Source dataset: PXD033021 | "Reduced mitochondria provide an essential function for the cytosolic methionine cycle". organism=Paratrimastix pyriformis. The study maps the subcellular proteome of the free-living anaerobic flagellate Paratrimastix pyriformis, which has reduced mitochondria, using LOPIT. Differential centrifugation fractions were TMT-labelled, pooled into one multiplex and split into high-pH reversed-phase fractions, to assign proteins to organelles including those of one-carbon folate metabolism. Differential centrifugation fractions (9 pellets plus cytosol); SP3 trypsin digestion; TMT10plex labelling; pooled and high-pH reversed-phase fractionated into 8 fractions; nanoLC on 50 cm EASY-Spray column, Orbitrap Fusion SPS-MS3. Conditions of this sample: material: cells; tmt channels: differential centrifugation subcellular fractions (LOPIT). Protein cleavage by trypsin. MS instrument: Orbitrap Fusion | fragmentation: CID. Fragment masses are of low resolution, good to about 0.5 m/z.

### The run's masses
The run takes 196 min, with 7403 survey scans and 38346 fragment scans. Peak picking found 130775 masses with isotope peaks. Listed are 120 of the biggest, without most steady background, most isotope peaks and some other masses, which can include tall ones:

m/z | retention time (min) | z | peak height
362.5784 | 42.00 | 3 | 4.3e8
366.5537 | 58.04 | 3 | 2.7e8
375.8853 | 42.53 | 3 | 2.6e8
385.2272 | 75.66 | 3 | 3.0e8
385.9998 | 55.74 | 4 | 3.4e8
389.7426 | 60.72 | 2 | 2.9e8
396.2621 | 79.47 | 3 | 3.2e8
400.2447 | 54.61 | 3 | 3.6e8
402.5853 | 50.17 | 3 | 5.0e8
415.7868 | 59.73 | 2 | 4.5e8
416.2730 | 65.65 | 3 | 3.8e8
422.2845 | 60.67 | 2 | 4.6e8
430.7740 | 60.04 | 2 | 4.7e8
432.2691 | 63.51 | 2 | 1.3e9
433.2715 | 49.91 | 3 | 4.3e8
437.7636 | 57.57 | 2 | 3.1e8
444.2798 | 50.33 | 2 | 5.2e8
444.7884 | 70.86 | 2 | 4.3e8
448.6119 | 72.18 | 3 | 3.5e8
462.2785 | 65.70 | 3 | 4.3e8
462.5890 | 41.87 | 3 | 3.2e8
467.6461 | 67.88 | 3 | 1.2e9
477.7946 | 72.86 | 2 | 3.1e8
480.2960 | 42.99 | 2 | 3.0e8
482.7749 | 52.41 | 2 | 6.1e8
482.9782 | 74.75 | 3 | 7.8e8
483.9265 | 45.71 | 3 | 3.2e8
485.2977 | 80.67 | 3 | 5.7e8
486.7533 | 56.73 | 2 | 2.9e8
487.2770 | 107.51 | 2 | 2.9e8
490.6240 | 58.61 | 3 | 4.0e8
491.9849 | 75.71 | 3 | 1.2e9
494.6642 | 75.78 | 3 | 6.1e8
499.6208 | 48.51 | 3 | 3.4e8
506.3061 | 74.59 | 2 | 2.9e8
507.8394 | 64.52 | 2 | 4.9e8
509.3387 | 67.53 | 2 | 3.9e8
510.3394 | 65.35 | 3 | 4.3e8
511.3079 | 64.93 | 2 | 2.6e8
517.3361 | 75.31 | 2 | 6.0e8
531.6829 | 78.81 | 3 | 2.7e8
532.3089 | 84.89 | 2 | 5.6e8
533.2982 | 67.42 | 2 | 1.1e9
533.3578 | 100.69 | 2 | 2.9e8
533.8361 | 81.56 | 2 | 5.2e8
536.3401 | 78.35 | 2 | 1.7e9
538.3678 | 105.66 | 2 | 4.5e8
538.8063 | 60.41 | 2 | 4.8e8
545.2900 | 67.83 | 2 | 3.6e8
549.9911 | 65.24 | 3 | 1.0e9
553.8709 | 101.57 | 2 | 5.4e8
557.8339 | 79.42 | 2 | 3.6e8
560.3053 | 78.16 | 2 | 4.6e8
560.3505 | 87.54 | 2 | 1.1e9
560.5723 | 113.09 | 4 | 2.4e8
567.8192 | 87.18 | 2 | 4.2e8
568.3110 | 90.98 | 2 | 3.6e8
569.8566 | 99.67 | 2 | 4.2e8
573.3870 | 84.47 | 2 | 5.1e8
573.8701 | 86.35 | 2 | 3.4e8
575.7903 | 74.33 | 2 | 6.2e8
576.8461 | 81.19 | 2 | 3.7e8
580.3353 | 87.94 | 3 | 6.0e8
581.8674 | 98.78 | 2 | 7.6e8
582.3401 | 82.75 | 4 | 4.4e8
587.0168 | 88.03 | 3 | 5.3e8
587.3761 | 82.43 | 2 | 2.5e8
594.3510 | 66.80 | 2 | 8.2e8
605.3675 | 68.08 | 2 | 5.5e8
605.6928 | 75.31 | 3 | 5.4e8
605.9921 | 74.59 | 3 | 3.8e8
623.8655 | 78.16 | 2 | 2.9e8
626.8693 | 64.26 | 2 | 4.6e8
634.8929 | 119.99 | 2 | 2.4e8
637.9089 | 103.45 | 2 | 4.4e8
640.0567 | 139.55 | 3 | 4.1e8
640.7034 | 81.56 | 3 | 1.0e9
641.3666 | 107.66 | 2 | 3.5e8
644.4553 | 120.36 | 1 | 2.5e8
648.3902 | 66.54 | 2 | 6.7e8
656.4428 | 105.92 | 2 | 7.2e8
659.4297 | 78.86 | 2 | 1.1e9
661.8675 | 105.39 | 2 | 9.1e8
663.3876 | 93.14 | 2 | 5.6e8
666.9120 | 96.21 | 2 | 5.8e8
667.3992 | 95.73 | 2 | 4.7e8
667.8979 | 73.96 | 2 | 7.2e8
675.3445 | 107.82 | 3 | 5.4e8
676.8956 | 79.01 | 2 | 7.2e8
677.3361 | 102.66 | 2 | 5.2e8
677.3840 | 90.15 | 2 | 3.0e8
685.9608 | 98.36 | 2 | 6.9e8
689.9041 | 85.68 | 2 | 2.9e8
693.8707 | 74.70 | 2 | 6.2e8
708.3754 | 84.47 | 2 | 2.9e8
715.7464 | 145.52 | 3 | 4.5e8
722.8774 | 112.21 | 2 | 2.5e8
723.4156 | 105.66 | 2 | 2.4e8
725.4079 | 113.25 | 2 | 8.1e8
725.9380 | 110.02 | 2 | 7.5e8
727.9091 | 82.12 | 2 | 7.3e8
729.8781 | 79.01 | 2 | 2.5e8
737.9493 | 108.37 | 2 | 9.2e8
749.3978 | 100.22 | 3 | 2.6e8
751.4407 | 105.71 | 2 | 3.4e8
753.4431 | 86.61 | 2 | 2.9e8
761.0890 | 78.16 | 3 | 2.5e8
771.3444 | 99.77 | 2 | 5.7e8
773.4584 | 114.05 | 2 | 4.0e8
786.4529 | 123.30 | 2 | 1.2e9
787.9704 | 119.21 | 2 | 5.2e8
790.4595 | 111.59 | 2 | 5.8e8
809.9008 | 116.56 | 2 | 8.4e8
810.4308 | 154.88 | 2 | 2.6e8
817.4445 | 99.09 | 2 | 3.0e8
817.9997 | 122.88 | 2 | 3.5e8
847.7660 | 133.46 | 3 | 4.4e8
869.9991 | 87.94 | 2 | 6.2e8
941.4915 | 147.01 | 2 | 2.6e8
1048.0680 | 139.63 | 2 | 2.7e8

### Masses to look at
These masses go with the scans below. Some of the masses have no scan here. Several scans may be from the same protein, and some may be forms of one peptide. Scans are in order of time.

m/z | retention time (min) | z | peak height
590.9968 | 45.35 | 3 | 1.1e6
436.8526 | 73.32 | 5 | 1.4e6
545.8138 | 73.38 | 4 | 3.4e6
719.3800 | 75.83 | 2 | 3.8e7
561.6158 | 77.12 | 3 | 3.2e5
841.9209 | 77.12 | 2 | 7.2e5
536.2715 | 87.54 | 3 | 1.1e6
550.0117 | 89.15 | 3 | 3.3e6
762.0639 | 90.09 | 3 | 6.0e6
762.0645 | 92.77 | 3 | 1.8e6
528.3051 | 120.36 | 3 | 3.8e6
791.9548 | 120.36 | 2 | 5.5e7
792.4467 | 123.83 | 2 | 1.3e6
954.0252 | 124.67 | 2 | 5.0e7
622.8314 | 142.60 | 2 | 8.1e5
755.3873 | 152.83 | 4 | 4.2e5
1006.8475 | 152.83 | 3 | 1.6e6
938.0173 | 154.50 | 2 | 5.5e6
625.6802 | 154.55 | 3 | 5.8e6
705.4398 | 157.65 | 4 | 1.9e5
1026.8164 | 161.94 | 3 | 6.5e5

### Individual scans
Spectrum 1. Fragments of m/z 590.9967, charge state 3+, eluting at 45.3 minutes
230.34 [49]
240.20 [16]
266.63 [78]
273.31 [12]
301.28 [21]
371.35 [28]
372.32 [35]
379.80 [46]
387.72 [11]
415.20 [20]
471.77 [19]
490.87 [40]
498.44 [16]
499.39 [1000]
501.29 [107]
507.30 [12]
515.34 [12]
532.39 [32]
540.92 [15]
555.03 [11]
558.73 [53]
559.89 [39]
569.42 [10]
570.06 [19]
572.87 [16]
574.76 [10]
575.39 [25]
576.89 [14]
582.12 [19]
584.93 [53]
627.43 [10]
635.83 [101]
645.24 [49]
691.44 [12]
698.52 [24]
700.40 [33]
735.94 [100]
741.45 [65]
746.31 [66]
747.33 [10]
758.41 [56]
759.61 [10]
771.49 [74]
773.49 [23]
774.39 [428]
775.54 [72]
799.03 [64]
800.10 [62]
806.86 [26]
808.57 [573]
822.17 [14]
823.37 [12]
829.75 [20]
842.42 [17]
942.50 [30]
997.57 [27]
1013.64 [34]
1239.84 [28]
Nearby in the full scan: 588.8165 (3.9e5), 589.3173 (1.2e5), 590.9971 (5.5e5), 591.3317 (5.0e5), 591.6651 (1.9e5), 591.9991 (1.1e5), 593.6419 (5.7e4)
Leading candidate: (+229.16)-AAESGEPAAPEK(+229.16)R
Est. probability: 99%
Protein: E3 ubiquitin-protein ligase HERC2 (PAPYR_6903, A0ABQ8UH86)
Assignments: y(2) 532.39 | y(2)^2 266.63 | y(4) 758.41 | y(4)^2 379.80 | y(7) 997.57 | y(7)^2 499.39 | y(10)^2 635.83 | y(11)^2 700.40 | y(12)^2 735.94 | b(1) 301.28 | b(2) 372.32 | b(3) 501.29 | b(5) 645.24 | b(6) 774.39 | b(8) 942.50 | b(9) 1013.64 | b(12)^2 799.03 | y(4)-NH3 741.45 | y(4) 13C 759.61 | b(6) 13C 775.54

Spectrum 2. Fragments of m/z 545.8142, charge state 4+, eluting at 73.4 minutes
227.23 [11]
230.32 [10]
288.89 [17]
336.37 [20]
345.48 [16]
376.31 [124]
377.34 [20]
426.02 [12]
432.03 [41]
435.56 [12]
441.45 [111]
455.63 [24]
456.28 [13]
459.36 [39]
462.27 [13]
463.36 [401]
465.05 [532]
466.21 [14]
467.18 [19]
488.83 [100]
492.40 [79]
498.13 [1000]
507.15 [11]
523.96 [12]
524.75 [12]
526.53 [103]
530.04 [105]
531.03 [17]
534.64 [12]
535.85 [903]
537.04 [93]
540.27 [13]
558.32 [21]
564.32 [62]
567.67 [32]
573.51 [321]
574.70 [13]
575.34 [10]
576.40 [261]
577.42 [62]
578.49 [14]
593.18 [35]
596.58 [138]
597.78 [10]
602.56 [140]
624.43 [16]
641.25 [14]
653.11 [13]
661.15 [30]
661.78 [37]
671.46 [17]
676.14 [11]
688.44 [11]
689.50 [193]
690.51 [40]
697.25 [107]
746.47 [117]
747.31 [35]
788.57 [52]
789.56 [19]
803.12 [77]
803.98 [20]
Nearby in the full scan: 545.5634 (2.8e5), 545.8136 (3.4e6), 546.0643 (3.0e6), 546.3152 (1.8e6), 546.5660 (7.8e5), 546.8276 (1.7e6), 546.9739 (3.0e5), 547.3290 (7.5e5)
Leading candidate: (+229.16)-FAVDRDHNHAVLLSK(+229.16)
Est. probability: 99%
Protein: E3 ubiquitin-protein ligase HERC2 (PAPYR_6903, A0ABQ8UH86)
Assignments: y(1) 376.31 | y(2) 463.36 | y(3) 576.40 | y(4) 689.50 | y(5) 788.57 | b(7)^2 535.85 | b(9)^3 441.45 | b(10)^2 697.25 | b(10)^3 465.05 | b(11)^2 746.47 | b(11)^3 498.13 | b(12)^2 803.12 | b(13)^3 573.51 | y(3)-H2O 558.32 | y(3) 13C 577.42 | y(4) 13C 690.51 | y(5) 13C 789.56

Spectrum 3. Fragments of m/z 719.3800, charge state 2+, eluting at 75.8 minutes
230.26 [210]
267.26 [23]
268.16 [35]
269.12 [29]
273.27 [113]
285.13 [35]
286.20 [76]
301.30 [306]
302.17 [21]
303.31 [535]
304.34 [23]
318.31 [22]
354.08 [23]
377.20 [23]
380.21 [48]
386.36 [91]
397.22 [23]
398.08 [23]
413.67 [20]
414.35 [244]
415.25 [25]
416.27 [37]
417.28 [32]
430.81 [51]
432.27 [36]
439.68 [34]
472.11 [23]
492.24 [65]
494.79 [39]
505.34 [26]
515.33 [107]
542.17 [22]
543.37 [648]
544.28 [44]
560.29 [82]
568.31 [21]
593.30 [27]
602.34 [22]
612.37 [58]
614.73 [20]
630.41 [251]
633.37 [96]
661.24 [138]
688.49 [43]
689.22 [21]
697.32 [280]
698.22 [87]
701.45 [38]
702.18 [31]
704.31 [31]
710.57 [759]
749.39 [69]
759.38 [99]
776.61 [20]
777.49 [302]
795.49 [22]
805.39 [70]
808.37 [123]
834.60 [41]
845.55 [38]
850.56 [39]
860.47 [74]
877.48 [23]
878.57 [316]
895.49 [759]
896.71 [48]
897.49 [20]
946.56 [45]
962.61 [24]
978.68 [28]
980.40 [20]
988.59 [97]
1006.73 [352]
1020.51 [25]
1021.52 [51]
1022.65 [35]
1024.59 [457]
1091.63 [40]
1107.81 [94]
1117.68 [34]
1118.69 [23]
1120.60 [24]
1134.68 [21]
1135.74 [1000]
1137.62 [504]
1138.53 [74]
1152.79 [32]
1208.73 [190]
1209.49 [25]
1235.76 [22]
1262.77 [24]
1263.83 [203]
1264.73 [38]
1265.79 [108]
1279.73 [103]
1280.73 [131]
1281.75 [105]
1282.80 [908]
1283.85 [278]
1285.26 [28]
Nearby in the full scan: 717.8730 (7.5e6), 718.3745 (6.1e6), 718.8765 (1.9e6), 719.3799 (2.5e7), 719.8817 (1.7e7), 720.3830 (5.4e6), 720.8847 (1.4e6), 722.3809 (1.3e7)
Leading candidate: (+229.16)-ALESFTQEQR
Est. probability: 99%
Protein: E3 ubiquitin-protein ligase HERC2 (PAPYR_6903, A0ABQ8UH86)
Assignments: y(2) 303.31 | y(3) 432.27 | y(4) 560.29 | y(5) 661.24 | y(6) 808.37 | y(7) 895.49 | y(8) 1024.59 | y(9) 1137.62 | b(1) 301.30 | b(2) 414.35 | b(3) 543.37 | b(4) 630.41 | b(5) 777.49 | b(6) 878.57 | b(7) 1006.73 | b(8) 1135.74 | b(9) 1263.83 | y(2)-NH3 286.20 | y(7)-H2O 877.48 | y(9)-NH3 1120.60 | b(4)-H2O 612.37 | b(6)-H2O 860.47 | b(7)-H2O 988.59 | b(8)-H2O 1117.68 | a(1) 273.27 | a(2) 386.36 | a(3) 515.33 | a(4) 602.34 | a(6) 850.56 | a(9) 1235.76 | prec-H2O^2 710.57 | b(3) 13C 544.28 | y(9) 13C 1138.53 | b(9) 13C 1264.73

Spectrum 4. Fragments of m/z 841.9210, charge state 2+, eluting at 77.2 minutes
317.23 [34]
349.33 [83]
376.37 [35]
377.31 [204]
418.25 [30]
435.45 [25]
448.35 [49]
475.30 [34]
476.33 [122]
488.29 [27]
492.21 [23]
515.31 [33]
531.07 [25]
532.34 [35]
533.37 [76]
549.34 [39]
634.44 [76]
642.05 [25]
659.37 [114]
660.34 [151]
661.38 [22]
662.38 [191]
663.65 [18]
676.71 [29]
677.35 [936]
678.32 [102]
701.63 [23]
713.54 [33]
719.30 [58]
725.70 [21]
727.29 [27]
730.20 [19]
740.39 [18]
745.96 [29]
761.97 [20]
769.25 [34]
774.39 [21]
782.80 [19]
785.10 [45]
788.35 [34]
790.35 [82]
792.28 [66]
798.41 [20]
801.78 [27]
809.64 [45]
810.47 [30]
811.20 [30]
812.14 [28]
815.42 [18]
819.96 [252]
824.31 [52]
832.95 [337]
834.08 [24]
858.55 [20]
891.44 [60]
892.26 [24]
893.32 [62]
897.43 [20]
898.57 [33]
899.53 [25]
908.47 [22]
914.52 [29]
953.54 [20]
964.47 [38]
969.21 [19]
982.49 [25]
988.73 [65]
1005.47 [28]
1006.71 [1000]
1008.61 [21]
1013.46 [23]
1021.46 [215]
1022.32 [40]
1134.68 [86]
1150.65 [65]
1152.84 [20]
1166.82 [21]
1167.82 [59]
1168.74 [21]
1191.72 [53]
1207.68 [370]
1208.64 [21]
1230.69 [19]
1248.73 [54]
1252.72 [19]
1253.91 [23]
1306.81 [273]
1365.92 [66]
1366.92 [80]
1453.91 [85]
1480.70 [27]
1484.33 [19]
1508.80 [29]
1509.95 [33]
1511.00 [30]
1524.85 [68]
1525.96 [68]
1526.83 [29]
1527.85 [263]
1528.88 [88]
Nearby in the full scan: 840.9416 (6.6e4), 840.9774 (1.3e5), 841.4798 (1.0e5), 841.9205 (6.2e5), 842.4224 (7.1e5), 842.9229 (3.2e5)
Leading candidate: (+229.16)-FVGEGATDQGGPYR
Est. probability: 99%
Protein: E3 ubiquitin-protein ligase HERC2 (PAPYR_6903, A0ABQ8UH86)
Assignments: y(4) 492.21 | y(5) 549.34 | y(6) 677.35 | y(9) 964.47 | y(10) 1021.46 | y(11) 1150.65 | y(12) 1207.68 | y(13) 1306.81 | b(1) 377.31 | b(2) 476.33 | b(3) 533.37 | b(4) 662.38 | b(6) 790.35 | b(7) 891.44 | b(8) 1006.71 | b(9) 1134.68 | b(10) 1191.72 | b(11) 1248.73 | b(13) 1508.80 | y(3)-NH3 418.25 | y(4)-NH3 475.30 | y(5)-NH3 532.34 | y(6)-H2O 659.37 | y(6)-NH3 660.34 | y(7)-H2O 774.39 | b(3)-H2O 515.31 | b(11)-H2O 1230.69 | a(1) 349.33 | a(2) 448.35 | a(4) 634.44 | prec-H2O^2 832.95 | y(6)-NH3 13C 661.38 | y(6) 13C 678.32 | b(7) 13C 892.26 | y(10) 13C 1022.32 | y(12) 13C 1208.64 | b(13) 13C 1509.95

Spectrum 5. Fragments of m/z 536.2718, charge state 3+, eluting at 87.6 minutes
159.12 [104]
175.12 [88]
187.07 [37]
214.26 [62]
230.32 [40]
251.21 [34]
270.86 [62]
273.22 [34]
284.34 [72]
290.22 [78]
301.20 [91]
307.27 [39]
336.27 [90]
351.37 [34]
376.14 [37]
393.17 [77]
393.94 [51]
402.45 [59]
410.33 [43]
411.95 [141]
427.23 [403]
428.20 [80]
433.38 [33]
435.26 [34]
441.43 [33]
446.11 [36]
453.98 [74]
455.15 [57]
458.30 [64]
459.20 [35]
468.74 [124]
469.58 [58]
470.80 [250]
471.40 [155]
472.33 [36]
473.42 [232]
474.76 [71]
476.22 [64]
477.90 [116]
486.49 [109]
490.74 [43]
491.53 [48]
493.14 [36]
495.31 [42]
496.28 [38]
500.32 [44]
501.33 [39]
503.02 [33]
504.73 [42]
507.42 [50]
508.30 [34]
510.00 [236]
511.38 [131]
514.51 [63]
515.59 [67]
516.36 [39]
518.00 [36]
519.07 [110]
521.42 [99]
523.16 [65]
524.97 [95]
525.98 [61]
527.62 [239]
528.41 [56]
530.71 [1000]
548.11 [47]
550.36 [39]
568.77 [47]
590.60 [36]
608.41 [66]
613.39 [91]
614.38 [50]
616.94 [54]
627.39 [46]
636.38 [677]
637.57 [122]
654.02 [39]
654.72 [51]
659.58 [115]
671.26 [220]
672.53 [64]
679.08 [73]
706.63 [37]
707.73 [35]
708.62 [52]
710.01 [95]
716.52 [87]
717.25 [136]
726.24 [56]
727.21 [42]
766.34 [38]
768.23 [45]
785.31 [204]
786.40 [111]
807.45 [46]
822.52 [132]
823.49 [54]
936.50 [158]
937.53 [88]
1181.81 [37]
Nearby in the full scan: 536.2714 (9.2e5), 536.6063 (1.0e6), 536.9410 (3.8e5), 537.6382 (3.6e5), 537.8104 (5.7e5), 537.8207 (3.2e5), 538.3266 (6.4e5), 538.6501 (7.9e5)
Leading candidate: (+229.16)-ATAYWNMLHDR
Est. probability: 99%
Protein: E3 ubiquitin-protein ligase HERC2 (PAPYR_6903, A0ABQ8UH86)
Assignments: y(1) 175.12 | y(2) 290.22 | y(3) 427.23 | y(5) 671.26 | y(5)^2 336.27 | y(6) 785.31 | y(6)^2 393.17 | y(7)^2 486.49 | y(10)^2 654.02 | b(1) 301.20 | b(3) 473.42 | b(4) 636.38 | b(5) 822.52 | b(5)^2 411.95 | b(6) 936.50 | b(6)^2 468.74 | b(9)^2 659.58 | b(10)^2 717.25 | prec-H2O^3 530.71 | Imm-W 159.12 | y(3) 13C 428.20 | b(4) 13C 637.57 | y(6) 13C 786.40 | b(5) 13C 823.49 | b(6) 13C 937.53

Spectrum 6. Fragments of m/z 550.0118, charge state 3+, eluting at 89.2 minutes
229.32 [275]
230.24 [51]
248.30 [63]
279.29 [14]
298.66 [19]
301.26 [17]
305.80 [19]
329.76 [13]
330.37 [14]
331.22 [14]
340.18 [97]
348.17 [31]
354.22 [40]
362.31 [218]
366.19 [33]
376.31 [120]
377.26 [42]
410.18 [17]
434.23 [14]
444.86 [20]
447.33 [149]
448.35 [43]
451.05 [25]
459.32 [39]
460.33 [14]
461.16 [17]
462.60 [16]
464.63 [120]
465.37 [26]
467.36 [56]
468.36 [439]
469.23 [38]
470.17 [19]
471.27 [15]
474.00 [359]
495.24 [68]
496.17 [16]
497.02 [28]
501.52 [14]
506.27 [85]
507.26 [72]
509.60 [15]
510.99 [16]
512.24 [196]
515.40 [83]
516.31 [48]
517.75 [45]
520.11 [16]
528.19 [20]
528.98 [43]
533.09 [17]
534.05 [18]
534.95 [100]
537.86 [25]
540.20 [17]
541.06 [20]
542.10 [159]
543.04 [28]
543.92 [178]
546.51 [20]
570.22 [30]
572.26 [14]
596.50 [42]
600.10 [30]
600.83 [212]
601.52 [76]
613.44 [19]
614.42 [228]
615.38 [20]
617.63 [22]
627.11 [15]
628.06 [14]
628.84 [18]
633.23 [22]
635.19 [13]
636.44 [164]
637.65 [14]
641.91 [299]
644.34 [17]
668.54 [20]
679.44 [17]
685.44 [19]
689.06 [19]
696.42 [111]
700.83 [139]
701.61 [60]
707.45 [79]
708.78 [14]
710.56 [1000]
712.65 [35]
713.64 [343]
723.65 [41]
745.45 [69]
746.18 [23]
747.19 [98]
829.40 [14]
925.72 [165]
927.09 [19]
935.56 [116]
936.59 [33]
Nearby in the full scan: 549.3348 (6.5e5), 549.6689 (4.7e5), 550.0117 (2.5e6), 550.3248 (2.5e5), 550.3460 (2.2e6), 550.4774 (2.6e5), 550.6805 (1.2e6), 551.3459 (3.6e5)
Leading candidate: (+229.16)-ALTVVPDK(+229.16)HPL
Est. probability: 99%
Protein: E3 ubiquitin-protein ligase HERC2 (PAPYR_6903, A0ABQ8UH86)
Assignments: y(2) 229.32 | y(3) 366.19 | y(4) 723.65 | y(4)^2 362.31 | y(6) 935.56 | y(6)^2 468.36 | b(3) 515.40 | b(4) 614.42 | b(5) 713.64 | b(7) 925.72 | b(8)^2 641.91 | b(9)^2 710.56 | b(9)^3 474.00 | b(4)-H2O 596.50 | b(4) 13C 615.38 | y(6) 13C 936.59

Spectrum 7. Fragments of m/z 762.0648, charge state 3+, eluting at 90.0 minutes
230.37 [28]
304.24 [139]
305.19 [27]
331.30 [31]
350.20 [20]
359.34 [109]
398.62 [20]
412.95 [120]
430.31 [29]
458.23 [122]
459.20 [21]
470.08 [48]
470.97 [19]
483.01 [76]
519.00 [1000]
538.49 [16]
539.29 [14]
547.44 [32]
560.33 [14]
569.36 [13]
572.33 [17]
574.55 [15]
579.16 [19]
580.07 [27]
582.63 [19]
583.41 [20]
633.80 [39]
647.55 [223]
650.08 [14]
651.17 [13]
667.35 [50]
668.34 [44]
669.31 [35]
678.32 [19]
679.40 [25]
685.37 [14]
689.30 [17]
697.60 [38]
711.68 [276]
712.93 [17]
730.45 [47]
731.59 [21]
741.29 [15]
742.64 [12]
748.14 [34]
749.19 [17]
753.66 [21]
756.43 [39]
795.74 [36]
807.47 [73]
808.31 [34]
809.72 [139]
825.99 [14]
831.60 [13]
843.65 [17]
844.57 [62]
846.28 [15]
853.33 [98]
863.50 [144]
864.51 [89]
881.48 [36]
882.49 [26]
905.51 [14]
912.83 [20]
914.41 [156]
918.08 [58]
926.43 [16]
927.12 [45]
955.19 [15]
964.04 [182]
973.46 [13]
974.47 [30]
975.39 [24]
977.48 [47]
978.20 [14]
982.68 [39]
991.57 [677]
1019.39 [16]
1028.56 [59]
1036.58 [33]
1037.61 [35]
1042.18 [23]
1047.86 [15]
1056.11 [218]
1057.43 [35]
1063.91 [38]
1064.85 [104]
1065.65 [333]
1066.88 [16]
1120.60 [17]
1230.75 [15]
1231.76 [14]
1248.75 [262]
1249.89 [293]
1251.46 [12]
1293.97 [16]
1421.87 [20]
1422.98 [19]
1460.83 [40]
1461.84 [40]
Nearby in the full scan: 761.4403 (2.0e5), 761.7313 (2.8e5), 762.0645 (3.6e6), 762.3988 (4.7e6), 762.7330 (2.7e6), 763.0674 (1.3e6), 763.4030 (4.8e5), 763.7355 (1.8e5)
Leading candidate: (+229.16)-EVPLRPN(+0.98)GAEQPVSFEER
Est. probability: 90%
Protein: E3 ubiquitin-protein ligase HERC2 (PAPYR_6903, A0ABQ8UH86)
Assignments: y(2) 304.24 | y(5) 667.35 | y(7) 863.50 | y(8) 991.57 | y(9) 1120.60 | y(11) 1248.75 | y(13) 1460.83 | y(16)^2 914.41 | b(1) 359.34 | b(2) 458.23 | b(5)^2 412.95 | b(7) 1036.58 | b(7)^2 519.00 | b(8)^2 547.44 | b(10)^2 647.55 | b(11) 1421.87 | b(11)^2 711.68 | b(13)^2 809.72 | b(14)^2 853.33 | b(5)-NH3 807.47 | a(1) 331.30 | a(2) 430.31 | a(8) 1065.65 | b(2) 13C 459.20 | b(5)-NH3 13C 808.31 | y(7) 13C 864.51 | b(11) 13C 1422.98 | y(13) 13C 1461.84

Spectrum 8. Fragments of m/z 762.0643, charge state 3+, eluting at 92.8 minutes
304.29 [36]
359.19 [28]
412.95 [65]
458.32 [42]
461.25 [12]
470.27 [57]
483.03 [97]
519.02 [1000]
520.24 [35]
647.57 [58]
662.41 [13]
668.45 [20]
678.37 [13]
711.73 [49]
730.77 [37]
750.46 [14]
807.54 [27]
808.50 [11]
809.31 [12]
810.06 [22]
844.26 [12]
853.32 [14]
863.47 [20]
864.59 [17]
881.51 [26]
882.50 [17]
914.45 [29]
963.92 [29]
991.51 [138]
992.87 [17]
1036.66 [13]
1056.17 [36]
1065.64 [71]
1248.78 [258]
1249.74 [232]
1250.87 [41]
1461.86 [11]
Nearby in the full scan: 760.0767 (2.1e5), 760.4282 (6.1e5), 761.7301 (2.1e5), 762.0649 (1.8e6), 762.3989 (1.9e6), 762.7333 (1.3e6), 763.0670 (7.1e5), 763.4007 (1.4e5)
The same precursor as scan 7, but 3 min later. Recurring here: that scan's b(7)^2, b(10)^2, b(11)^2, y(2), y(7), y(8), y(11) and y(16)^2.
Leading candidate: (+229.16)-EVPLRPN(+0.98)GAEQPVSFEER
Est. probability: 98%
Protein: E3 ubiquitin-protein ligase HERC2 (PAPYR_6903, A0ABQ8UH86)
Assignments: y(2) 304.29 | y(7) 863.47 | y(8) 991.51 | y(11) 1248.78 | y(13)^2 730.77 | y(16)^2 914.45 | b(1) 359.19 | b(2) 458.32 | b(4) 668.45 | b(5)^2 412.95 | b(7) 1036.66 | b(7)^2 519.02 | b(10)^2 647.57 | b(11)^2 711.73 | b(5)-NH3 807.54 | a(8) 1065.64 | b(5)-NH3 13C 808.50 | y(11) 13C 1249.74

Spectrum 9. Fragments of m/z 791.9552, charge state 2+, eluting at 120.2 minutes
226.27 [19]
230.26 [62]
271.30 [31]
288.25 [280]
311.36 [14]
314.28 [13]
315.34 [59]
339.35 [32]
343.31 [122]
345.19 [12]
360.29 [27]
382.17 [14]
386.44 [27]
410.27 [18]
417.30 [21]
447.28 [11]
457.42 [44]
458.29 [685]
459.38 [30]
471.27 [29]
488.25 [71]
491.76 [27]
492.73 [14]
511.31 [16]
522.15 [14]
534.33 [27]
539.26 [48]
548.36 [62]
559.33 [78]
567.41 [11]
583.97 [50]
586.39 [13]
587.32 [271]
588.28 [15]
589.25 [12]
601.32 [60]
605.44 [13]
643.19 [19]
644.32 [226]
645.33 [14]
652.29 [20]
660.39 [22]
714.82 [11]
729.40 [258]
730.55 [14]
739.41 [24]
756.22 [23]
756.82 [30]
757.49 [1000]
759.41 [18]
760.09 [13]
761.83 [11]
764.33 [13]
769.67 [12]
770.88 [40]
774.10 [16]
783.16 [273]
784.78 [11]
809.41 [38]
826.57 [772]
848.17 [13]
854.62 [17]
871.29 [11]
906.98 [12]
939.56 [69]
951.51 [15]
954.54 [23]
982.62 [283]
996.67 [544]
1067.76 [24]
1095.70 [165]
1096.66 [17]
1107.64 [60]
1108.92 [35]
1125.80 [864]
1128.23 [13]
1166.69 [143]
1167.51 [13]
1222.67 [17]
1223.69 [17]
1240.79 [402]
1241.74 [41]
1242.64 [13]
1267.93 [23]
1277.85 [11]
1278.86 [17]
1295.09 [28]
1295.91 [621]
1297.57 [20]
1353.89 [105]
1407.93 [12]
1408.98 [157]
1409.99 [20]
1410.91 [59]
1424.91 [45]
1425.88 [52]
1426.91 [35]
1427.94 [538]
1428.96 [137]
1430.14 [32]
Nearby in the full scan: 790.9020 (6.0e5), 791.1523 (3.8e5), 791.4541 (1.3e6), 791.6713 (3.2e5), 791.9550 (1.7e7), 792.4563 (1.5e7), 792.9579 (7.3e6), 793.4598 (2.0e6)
Leading candidate: (+229.16)-LDEGLPQIAEIR
Est. probability: 99%
Protein: E3 ubiquitin-protein ligase HERC2 (PAPYR_6903, A0ABQ8UH86)
Assignments: y(2) 288.25 | y(3) 417.30 | y(4) 488.25 | y(5) 601.32 | y(6) 729.40 | y(7) 826.57 | y(8) 939.56 | y(9) 996.67 | y(10) 1125.80 | y(11) 1240.79 | b(1) 343.31 | b(2) 458.29 | b(3) 587.32 | b(4) 644.32 | b(5) 757.49 | b(7) 982.62 | b(8) 1095.70 | b(9) 1166.69 | b(10) 1295.91 | b(11) 1408.98 | y(2)-NH3 271.30 | y(4)-NH3 471.27 | y(7)-NH3 809.41 | y(10)-H2O 1107.64 | b(5)-H2O 739.41 | a(1) 315.34 | a(3) 559.33 | a(8) 1067.76 | prec-H2O^2 783.16 | b(2) 13C 459.38 | b(3) 13C 588.28 | b(4) 13C 645.33 | y(6) 13C 730.55 | b(8) 13C 1096.66 | b(9) 13C 1167.51 | y(11) 13C 1241.74 | b(11) 13C 1409.99

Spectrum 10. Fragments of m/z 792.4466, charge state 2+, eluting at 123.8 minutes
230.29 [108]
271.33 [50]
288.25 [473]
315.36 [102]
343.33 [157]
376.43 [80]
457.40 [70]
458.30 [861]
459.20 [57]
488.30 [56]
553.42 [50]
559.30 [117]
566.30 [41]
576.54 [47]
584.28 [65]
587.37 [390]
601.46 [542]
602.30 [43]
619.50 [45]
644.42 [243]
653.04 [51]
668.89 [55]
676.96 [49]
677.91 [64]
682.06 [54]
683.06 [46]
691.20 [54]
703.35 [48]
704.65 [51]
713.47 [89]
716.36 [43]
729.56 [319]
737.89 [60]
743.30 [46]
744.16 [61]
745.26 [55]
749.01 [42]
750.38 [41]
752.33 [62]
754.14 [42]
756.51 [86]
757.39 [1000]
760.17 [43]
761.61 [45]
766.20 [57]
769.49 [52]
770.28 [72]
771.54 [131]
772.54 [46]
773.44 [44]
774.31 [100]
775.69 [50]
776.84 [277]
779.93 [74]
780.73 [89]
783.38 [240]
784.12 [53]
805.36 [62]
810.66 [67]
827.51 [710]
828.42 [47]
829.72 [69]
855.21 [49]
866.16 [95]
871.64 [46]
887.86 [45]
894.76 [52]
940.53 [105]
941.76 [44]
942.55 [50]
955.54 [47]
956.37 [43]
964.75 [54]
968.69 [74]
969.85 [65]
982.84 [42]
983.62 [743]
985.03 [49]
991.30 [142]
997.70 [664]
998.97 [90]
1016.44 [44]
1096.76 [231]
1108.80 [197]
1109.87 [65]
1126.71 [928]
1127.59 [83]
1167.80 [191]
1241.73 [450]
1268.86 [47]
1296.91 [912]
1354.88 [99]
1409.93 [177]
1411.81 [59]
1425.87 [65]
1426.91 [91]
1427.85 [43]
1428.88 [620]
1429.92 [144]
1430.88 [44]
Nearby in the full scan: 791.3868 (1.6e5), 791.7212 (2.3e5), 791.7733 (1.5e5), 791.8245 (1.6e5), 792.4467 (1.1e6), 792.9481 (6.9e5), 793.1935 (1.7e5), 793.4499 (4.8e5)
Relative to scan 9, this peptide measures about 0.98 Da heavier. The peaks in common include scan 9's b(1), b(2), b(3), b(4), b(5), y(2), y(4) and y(5).
Leading candidate: (+229.16)-LDEGLPQ(+0.98)IAEIR
Est. probability: 95%
Protein: E3 ubiquitin-protein ligase HERC2 (PAPYR_6903, A0ABQ8UH86)
Assignments: y(2) 288.25 | y(4) 488.30 | y(5) 601.46 | y(7) 827.51 | y(8) 940.53 | y(9) 997.70 | y(10) 1126.71 | y(11) 1241.73 | b(1) 343.33 | b(2) 458.30 | b(3) 587.37 | b(4) 644.42 | b(5) 757.39 | b(7) 983.62 | b(8) 1096.76 | b(9) 1167.80 | b(10) 1296.91 | b(11) 1409.93 | y(2)-NH3 271.33 | y(6)-NH3 713.47 | a(1) 315.36 | a(3) 559.30 | a(5) 729.56 | prec-H2O^2 783.38 | b(2) 13C 459.20 | y(5) 13C 602.30 | y(7) 13C 828.42 | y(10) 13C 1127.59

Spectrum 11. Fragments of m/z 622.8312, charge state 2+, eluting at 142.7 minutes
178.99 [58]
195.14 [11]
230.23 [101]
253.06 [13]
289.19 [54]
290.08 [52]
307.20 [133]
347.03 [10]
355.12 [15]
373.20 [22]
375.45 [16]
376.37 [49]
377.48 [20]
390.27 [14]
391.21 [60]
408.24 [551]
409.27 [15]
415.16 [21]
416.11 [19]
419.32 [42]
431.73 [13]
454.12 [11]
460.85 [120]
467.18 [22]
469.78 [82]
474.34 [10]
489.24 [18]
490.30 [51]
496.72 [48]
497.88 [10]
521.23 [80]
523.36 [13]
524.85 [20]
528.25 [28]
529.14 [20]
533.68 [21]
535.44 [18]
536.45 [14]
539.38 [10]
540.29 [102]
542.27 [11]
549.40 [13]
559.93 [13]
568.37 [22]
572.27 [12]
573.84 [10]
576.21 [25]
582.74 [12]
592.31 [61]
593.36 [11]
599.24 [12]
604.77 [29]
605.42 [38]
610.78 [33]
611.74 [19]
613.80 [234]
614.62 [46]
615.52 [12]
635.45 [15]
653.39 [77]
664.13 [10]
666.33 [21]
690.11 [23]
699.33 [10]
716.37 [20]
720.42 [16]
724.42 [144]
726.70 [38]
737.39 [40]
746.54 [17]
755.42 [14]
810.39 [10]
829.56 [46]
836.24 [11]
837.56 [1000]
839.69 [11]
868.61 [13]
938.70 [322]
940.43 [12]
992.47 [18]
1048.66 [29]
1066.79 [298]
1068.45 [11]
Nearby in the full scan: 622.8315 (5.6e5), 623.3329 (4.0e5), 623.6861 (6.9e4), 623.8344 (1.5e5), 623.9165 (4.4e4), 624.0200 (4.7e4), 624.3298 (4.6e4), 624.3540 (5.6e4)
Leading candidate: (+229.16)-FLYAITQC(+57.02)
Est. probability: 99%
Protein: E3 ubiquitin-protein ligase HERC2 (PAPYR_6903, A0ABQ8UH86)
Assignments: y(1) 178.99 | y(2) 307.20 | y(3) 408.24 | y(4) 521.23 | y(5) 592.31 | b(2) 490.30 | b(3) 653.39 | b(4) 724.42 | b(5) 837.56 | b(6) 938.70 | b(7) 1066.79 | y(2)-H2O 289.19 | y(3)-NH3 391.21 | y(6)-H2O 737.39 | b(7)-H2O 1048.66 | prec-H2O^2 613.80 | y(3) 13C 409.27 | y(5) 13C 593.36

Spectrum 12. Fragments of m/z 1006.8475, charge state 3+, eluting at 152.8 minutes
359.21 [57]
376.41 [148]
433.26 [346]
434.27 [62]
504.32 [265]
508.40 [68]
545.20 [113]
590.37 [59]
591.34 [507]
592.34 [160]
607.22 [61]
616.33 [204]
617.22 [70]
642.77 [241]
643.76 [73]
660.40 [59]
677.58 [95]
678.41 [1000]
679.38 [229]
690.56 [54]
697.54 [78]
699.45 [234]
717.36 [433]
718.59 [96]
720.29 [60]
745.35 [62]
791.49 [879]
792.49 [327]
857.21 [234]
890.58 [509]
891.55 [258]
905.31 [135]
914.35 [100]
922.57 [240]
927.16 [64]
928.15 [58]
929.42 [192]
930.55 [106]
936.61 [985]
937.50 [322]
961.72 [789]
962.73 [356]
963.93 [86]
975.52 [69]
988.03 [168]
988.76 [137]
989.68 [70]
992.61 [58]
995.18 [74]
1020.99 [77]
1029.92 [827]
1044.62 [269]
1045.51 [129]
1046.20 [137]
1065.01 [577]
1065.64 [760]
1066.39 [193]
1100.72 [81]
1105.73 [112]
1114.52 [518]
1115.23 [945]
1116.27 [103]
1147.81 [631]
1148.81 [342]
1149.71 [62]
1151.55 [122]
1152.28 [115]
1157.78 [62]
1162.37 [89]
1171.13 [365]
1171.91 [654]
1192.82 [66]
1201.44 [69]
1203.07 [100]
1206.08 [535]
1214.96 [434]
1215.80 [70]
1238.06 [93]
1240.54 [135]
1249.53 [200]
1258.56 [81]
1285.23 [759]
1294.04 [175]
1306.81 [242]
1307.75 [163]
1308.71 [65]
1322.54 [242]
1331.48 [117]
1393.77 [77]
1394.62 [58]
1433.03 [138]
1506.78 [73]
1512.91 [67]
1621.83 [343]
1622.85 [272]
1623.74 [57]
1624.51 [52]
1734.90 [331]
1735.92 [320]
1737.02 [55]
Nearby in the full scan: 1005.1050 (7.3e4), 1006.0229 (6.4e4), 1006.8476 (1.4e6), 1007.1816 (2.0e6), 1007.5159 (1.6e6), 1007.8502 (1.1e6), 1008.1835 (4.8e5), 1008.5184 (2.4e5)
Leading candidate: (+229.16)-EWATPDDFDSLDLHWAVLSSAGK(+229.16)
Est. probability: 99%
Protein: E3 ubiquitin-protein ligase HERC2 (PAPYR_6903, A0ABQ8UH86)
Assignments: y(1) 376.41 | y(2) 433.26 | y(3) 504.32 | y(4) 591.34 | y(5) 678.41 | y(6) 791.49 | y(7) 890.58 | y(8) 961.72 | y(9) 1147.81 | y(12) 1512.91 | y(14)^2 857.21 | y(15)^2 914.35 | y(16)^2 988.03 | y(19)^2 1151.55 | y(21)^2 1238.06 | b(2) 545.20 | b(3) 616.33 | b(4) 717.36 | b(6) 929.42 | b(7) 1044.62 | b(9) 1306.81 | b(10) 1393.77 | b(11) 1506.78 | b(12) 1621.83 | b(13) 1734.90 | b(14)^2 936.61 | b(15)^2 1029.92 | b(16)^2 1065.01 | b(17)^2 1114.52 | b(18)^2 1171.13 | b(19)^2 1214.96 | b(20)^2 1258.56 | b(21)^2 1294.04 | y(5)-H2O 660.40 | y(11)-H2O^2 690.56 | b(17)-H2O^2 1105.73 | b(18)-H2O^2 1162.37 | y(11)^2 or b(4)-H2O 699.45 | y(2) 13C 434.27 | y(4) 13C 592.34 | b(3) 13C 617.22 | y(5) 13C 679.38 | y(6) 13C 792.49 | y(7) 13C 891.55 | b(6) 13C 930.55 | y(8) 13C 962.73 | y(9) 13C 1148.81 | b(9) 13C 1307.75 | b(10) 13C 1394.62 | b(12) 13C 1622.85 | b(13) 13C 1735.92

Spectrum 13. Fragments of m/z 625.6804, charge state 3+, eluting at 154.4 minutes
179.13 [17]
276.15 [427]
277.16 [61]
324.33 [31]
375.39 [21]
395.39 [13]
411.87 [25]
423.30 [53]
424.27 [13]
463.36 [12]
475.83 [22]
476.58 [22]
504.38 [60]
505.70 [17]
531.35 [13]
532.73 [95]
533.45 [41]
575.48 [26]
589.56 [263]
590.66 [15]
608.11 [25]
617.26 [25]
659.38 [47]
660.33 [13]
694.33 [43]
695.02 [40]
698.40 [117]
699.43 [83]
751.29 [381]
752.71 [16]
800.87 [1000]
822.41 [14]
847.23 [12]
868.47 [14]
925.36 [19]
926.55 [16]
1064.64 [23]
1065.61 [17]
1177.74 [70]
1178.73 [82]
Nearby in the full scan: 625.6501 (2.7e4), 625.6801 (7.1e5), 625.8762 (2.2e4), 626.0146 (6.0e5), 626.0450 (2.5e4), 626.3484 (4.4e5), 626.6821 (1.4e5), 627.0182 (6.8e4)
Leading candidate: (+229.16)-TTVQYQGGLPLLVPC(+57.02)
Est. probability: 99%
Protein: E3 ubiquitin-protein ligase HERC2 (PAPYR_6903, A0ABQ8UH86)
Assignments: y(1) 179.13 | y(2) 276.15 | y(3) 375.39 | y(6) 698.40 | b(3) 531.35 | b(4) 659.38 | b(5)^2 411.87 | b(6)^2 475.83 | b(7)^2 504.38 | b(8) 1064.64 | b(8)^2 532.73 | b(9) 1177.74 | b(9)^2 589.56 | b(11)^2 694.33 | b(12)^2 751.29 | b(13)^2 800.87 | b(4) 13C 660.33 | b(8) 13C 1065.61

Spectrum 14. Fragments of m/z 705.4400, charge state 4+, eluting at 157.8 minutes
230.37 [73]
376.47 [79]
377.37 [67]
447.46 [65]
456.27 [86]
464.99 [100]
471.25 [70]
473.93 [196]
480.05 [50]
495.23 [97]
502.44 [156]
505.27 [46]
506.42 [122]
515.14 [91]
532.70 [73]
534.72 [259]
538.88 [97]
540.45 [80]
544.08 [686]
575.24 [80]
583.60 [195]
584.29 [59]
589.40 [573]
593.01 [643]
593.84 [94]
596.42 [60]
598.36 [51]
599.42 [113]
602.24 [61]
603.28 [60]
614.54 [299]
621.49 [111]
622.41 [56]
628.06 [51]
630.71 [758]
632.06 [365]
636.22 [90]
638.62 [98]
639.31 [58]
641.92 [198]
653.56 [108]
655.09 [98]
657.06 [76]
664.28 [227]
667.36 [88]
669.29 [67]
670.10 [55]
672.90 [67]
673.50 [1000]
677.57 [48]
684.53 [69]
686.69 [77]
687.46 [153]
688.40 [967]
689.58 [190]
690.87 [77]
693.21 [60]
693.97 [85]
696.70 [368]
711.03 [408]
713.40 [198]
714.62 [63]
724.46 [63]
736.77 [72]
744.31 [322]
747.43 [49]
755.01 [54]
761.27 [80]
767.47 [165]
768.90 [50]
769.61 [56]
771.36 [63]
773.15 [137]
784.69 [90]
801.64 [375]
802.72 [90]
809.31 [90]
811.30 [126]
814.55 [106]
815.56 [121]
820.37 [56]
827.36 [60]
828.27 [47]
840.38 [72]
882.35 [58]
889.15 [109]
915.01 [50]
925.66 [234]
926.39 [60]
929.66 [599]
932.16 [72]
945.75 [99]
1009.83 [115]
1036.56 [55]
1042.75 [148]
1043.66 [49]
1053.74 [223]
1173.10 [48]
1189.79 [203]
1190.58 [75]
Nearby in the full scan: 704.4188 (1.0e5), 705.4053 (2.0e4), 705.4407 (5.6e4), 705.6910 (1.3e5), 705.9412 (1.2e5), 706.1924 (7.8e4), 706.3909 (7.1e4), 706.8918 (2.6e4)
Compared with scan 6, the neutral mass is about 1170.72 Da heavier. The peaks in common include scan 6's b(4), b(5), b(7) and b(8)^2. Shifted by that mass, divided by the ion's charge: scan 6's y(6)^2 to 1053.74 (y(16)^2 here).
Leading candidate: (+229.16)-ALTVVPDK(+229.16)HPLFLQLVSIITR
Est. probability: 99%
Protein: E3 ubiquitin-protein ligase HERC2 (PAPYR_6903, A0ABQ8UH86)
Assignments: y(4) 502.44 | y(5) 589.40 | y(6) 688.40 | y(7) 801.64 | y(8) 929.66 | y(9) 1042.75 | y(10) 1189.79 | y(14)^3 632.06 | y(16)^2 1053.74 | b(4) 614.54 | b(5) 713.40 | b(7) 925.66 | b(8)^2 641.92 | b(11)^2 815.56 | b(11)^3 544.08 | b(12)^2 889.15 | b(13)^2 945.75 | b(14)^2 1009.83 | b(14)^3 673.50 | b(16)^3 744.31 | b(4)-H2O 596.42 | y(6) 13C 689.58 | y(7) 13C 802.72 | y(9) 13C 1043.66

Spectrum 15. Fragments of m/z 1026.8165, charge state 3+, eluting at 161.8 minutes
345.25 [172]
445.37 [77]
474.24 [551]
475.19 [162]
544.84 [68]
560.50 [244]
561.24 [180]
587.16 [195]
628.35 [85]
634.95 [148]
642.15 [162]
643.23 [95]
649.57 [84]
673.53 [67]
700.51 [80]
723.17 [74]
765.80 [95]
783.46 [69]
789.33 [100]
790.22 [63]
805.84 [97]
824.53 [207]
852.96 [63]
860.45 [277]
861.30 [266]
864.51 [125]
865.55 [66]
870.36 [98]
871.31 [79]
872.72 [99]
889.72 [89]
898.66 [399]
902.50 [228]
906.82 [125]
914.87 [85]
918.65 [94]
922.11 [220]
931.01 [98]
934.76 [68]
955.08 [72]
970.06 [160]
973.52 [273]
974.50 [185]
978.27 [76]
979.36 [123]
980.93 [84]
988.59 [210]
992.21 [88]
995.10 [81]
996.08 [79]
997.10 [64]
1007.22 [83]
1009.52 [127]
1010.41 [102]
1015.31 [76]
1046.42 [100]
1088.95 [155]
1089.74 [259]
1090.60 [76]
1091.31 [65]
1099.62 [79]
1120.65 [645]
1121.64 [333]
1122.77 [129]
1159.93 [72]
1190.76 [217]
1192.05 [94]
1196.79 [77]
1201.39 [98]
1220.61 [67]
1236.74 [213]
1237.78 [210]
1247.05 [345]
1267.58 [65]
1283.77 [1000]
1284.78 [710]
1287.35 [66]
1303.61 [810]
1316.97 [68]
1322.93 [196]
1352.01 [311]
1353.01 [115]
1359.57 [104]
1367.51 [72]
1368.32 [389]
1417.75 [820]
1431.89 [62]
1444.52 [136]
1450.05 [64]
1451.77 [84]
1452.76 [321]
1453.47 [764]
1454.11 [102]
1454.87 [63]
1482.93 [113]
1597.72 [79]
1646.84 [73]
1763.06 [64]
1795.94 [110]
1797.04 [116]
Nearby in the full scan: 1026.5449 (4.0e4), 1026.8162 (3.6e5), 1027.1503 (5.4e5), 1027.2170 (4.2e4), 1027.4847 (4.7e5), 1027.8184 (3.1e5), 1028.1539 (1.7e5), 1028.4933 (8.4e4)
Leading candidate: (+229.16)-LSEDDLAM(+15.99)YPSEMDFTQC(+57.02)LIEVAR
Est. probability: 99%
Protein: E3 ubiquitin-protein ligase HERC2 (PAPYR_6903, A0ABQ8UH86)
Assignments: y(3) 345.25 | y(4) 474.24 | y(6) 700.51 | y(7) 860.45 | y(8) 988.59 | y(9) 1089.74 | y(10) 1236.74 | y(11) 1352.01 | y(12) 1482.93 | y(15) 1795.94 | y(15)^2 898.66 | y(18)^2 1088.95 | b(5) 789.33 | b(6) 902.50 | b(7) 973.52 | b(8) 1120.65 | b(9) 1283.77 | b(13)^2 864.51 | b(14)^2 922.11 | b(16)^2 1046.42 | b(23)^2 1452.76 | y(15)-H2O^2 889.72 | y(4) 13C 475.19 | b(5) 13C 790.22 | b(7) 13C 974.50 | y(9) 13C 1090.60 | b(8) 13C 1121.64 | b(9) 13C 1284.78 | y(11) 13C 1353.01 | y(15) 13C 1797.04

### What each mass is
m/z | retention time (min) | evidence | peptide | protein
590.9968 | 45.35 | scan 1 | (+229.16)-AAESGEPAAPEK(+229.16)R | E3 ubiquitin-protein ligase HERC2 (A0ABQ8UH86)
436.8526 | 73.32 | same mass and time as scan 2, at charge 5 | (+229.16)-FAVDRDHNHAVLLSK(+229.16) | E3 ubiquitin-protein ligase HERC2 (A0ABQ8UH86)
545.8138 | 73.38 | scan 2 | (+229.16)-FAVDRDHNHAVLLSK(+229.16) | E3 ubiquitin-protein ligase HERC2 (A0ABQ8UH86)
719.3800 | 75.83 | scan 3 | (+229.16)-ALESFTQEQR | E3 ubiquitin-protein ligase HERC2 (A0ABQ8UH86)
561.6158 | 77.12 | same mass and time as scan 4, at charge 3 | (+229.16)-FVGEGATDQGGPYR | E3 ubiquitin-protein ligase HERC2 (A0ABQ8UH86)
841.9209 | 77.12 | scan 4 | (+229.16)-FVGEGATDQGGPYR | E3 ubiquitin-protein ligase HERC2 (A0ABQ8UH86)
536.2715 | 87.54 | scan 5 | (+229.16)-ATAYWNMLHDR | E3 ubiquitin-protein ligase HERC2 (A0ABQ8UH86)
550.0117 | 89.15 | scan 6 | (+229.16)-ALTVVPDK(+229.16)HPL | E3 ubiquitin-protein ligase HERC2 (A0ABQ8UH86)
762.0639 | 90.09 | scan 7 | (+229.16)-EVPLRPN(+0.98)GAEQPVSFEER | E3 ubiquitin-protein ligase HERC2 (A0ABQ8UH86)
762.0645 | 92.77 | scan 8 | (+229.16)-EVPLRPN(+0.98)GAEQPVSFEER | E3 ubiquitin-protein ligase HERC2 (A0ABQ8UH86)
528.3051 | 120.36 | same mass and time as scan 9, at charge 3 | (+229.16)-LDEGLPQIAEIR | E3 ubiquitin-protein ligase HERC2 (A0ABQ8UH86)
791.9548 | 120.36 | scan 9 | (+229.16)-LDEGLPQIAEIR | E3 ubiquitin-protein ligase HERC2 (A0ABQ8UH86)
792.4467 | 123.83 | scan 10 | (+229.16)-LDEGLPQ(+0.98)IAEIR | E3 ubiquitin-protein ligase HERC2 (A0ABQ8UH86)
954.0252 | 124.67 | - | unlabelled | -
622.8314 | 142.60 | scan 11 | (+229.16)-FLYAITQC(+57.02) | E3 ubiquitin-protein ligase HERC2 (A0ABQ8UH86)
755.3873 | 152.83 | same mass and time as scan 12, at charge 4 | (+229.16)-EWATPDDFDSLDLHWAVLSSAGK(+229.16) | E3 ubiquitin-protein ligase HERC2 (A0ABQ8UH86)
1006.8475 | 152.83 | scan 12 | (+229.16)-EWATPDDFDSLDLHWAVLSSAGK(+229.16) | E3 ubiquitin-protein ligase HERC2 (A0ABQ8UH86)
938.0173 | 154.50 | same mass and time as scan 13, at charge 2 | (+229.16)-TTVQYQGGLPLLVPC(+57.02) | E3 ubiquitin-protein ligase HERC2 (A0ABQ8UH86)
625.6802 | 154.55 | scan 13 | (+229.16)-TTVQYQGGLPLLVPC(+57.02) | E3 ubiquitin-protein ligase HERC2 (A0ABQ8UH86)
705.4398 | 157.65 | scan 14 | (+229.16)-ALTVVPDK(+229.16)HPLFLQLVSIITR | E3 ubiquitin-protein ligase HERC2 (A0ABQ8UH86)
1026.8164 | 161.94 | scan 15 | (+229.16)-LSEDDLAM(+15.99)YPSEMDFTQC(+57.02)LIEVAR | E3 ubiquitin-protein ligase HERC2 (A0ABQ8UH86)

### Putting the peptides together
- Scans 1, 2, 3, 4, 5, 6, 7, 8, 9, 10, 11, 12, 13, 14 and 15: 13 peptides of E3 ubiquitin-protein ligase HERC2 (PAPYR_6903, A0ABQ8UH86). These scans cover residues 3216-3236, 3314-3350, 3367-3377, 3409-3423, 3828-3841, 3855-3869, 3995-4035, 4047-4058, 4115-4124 and 4190-4197 of its 4214 residues.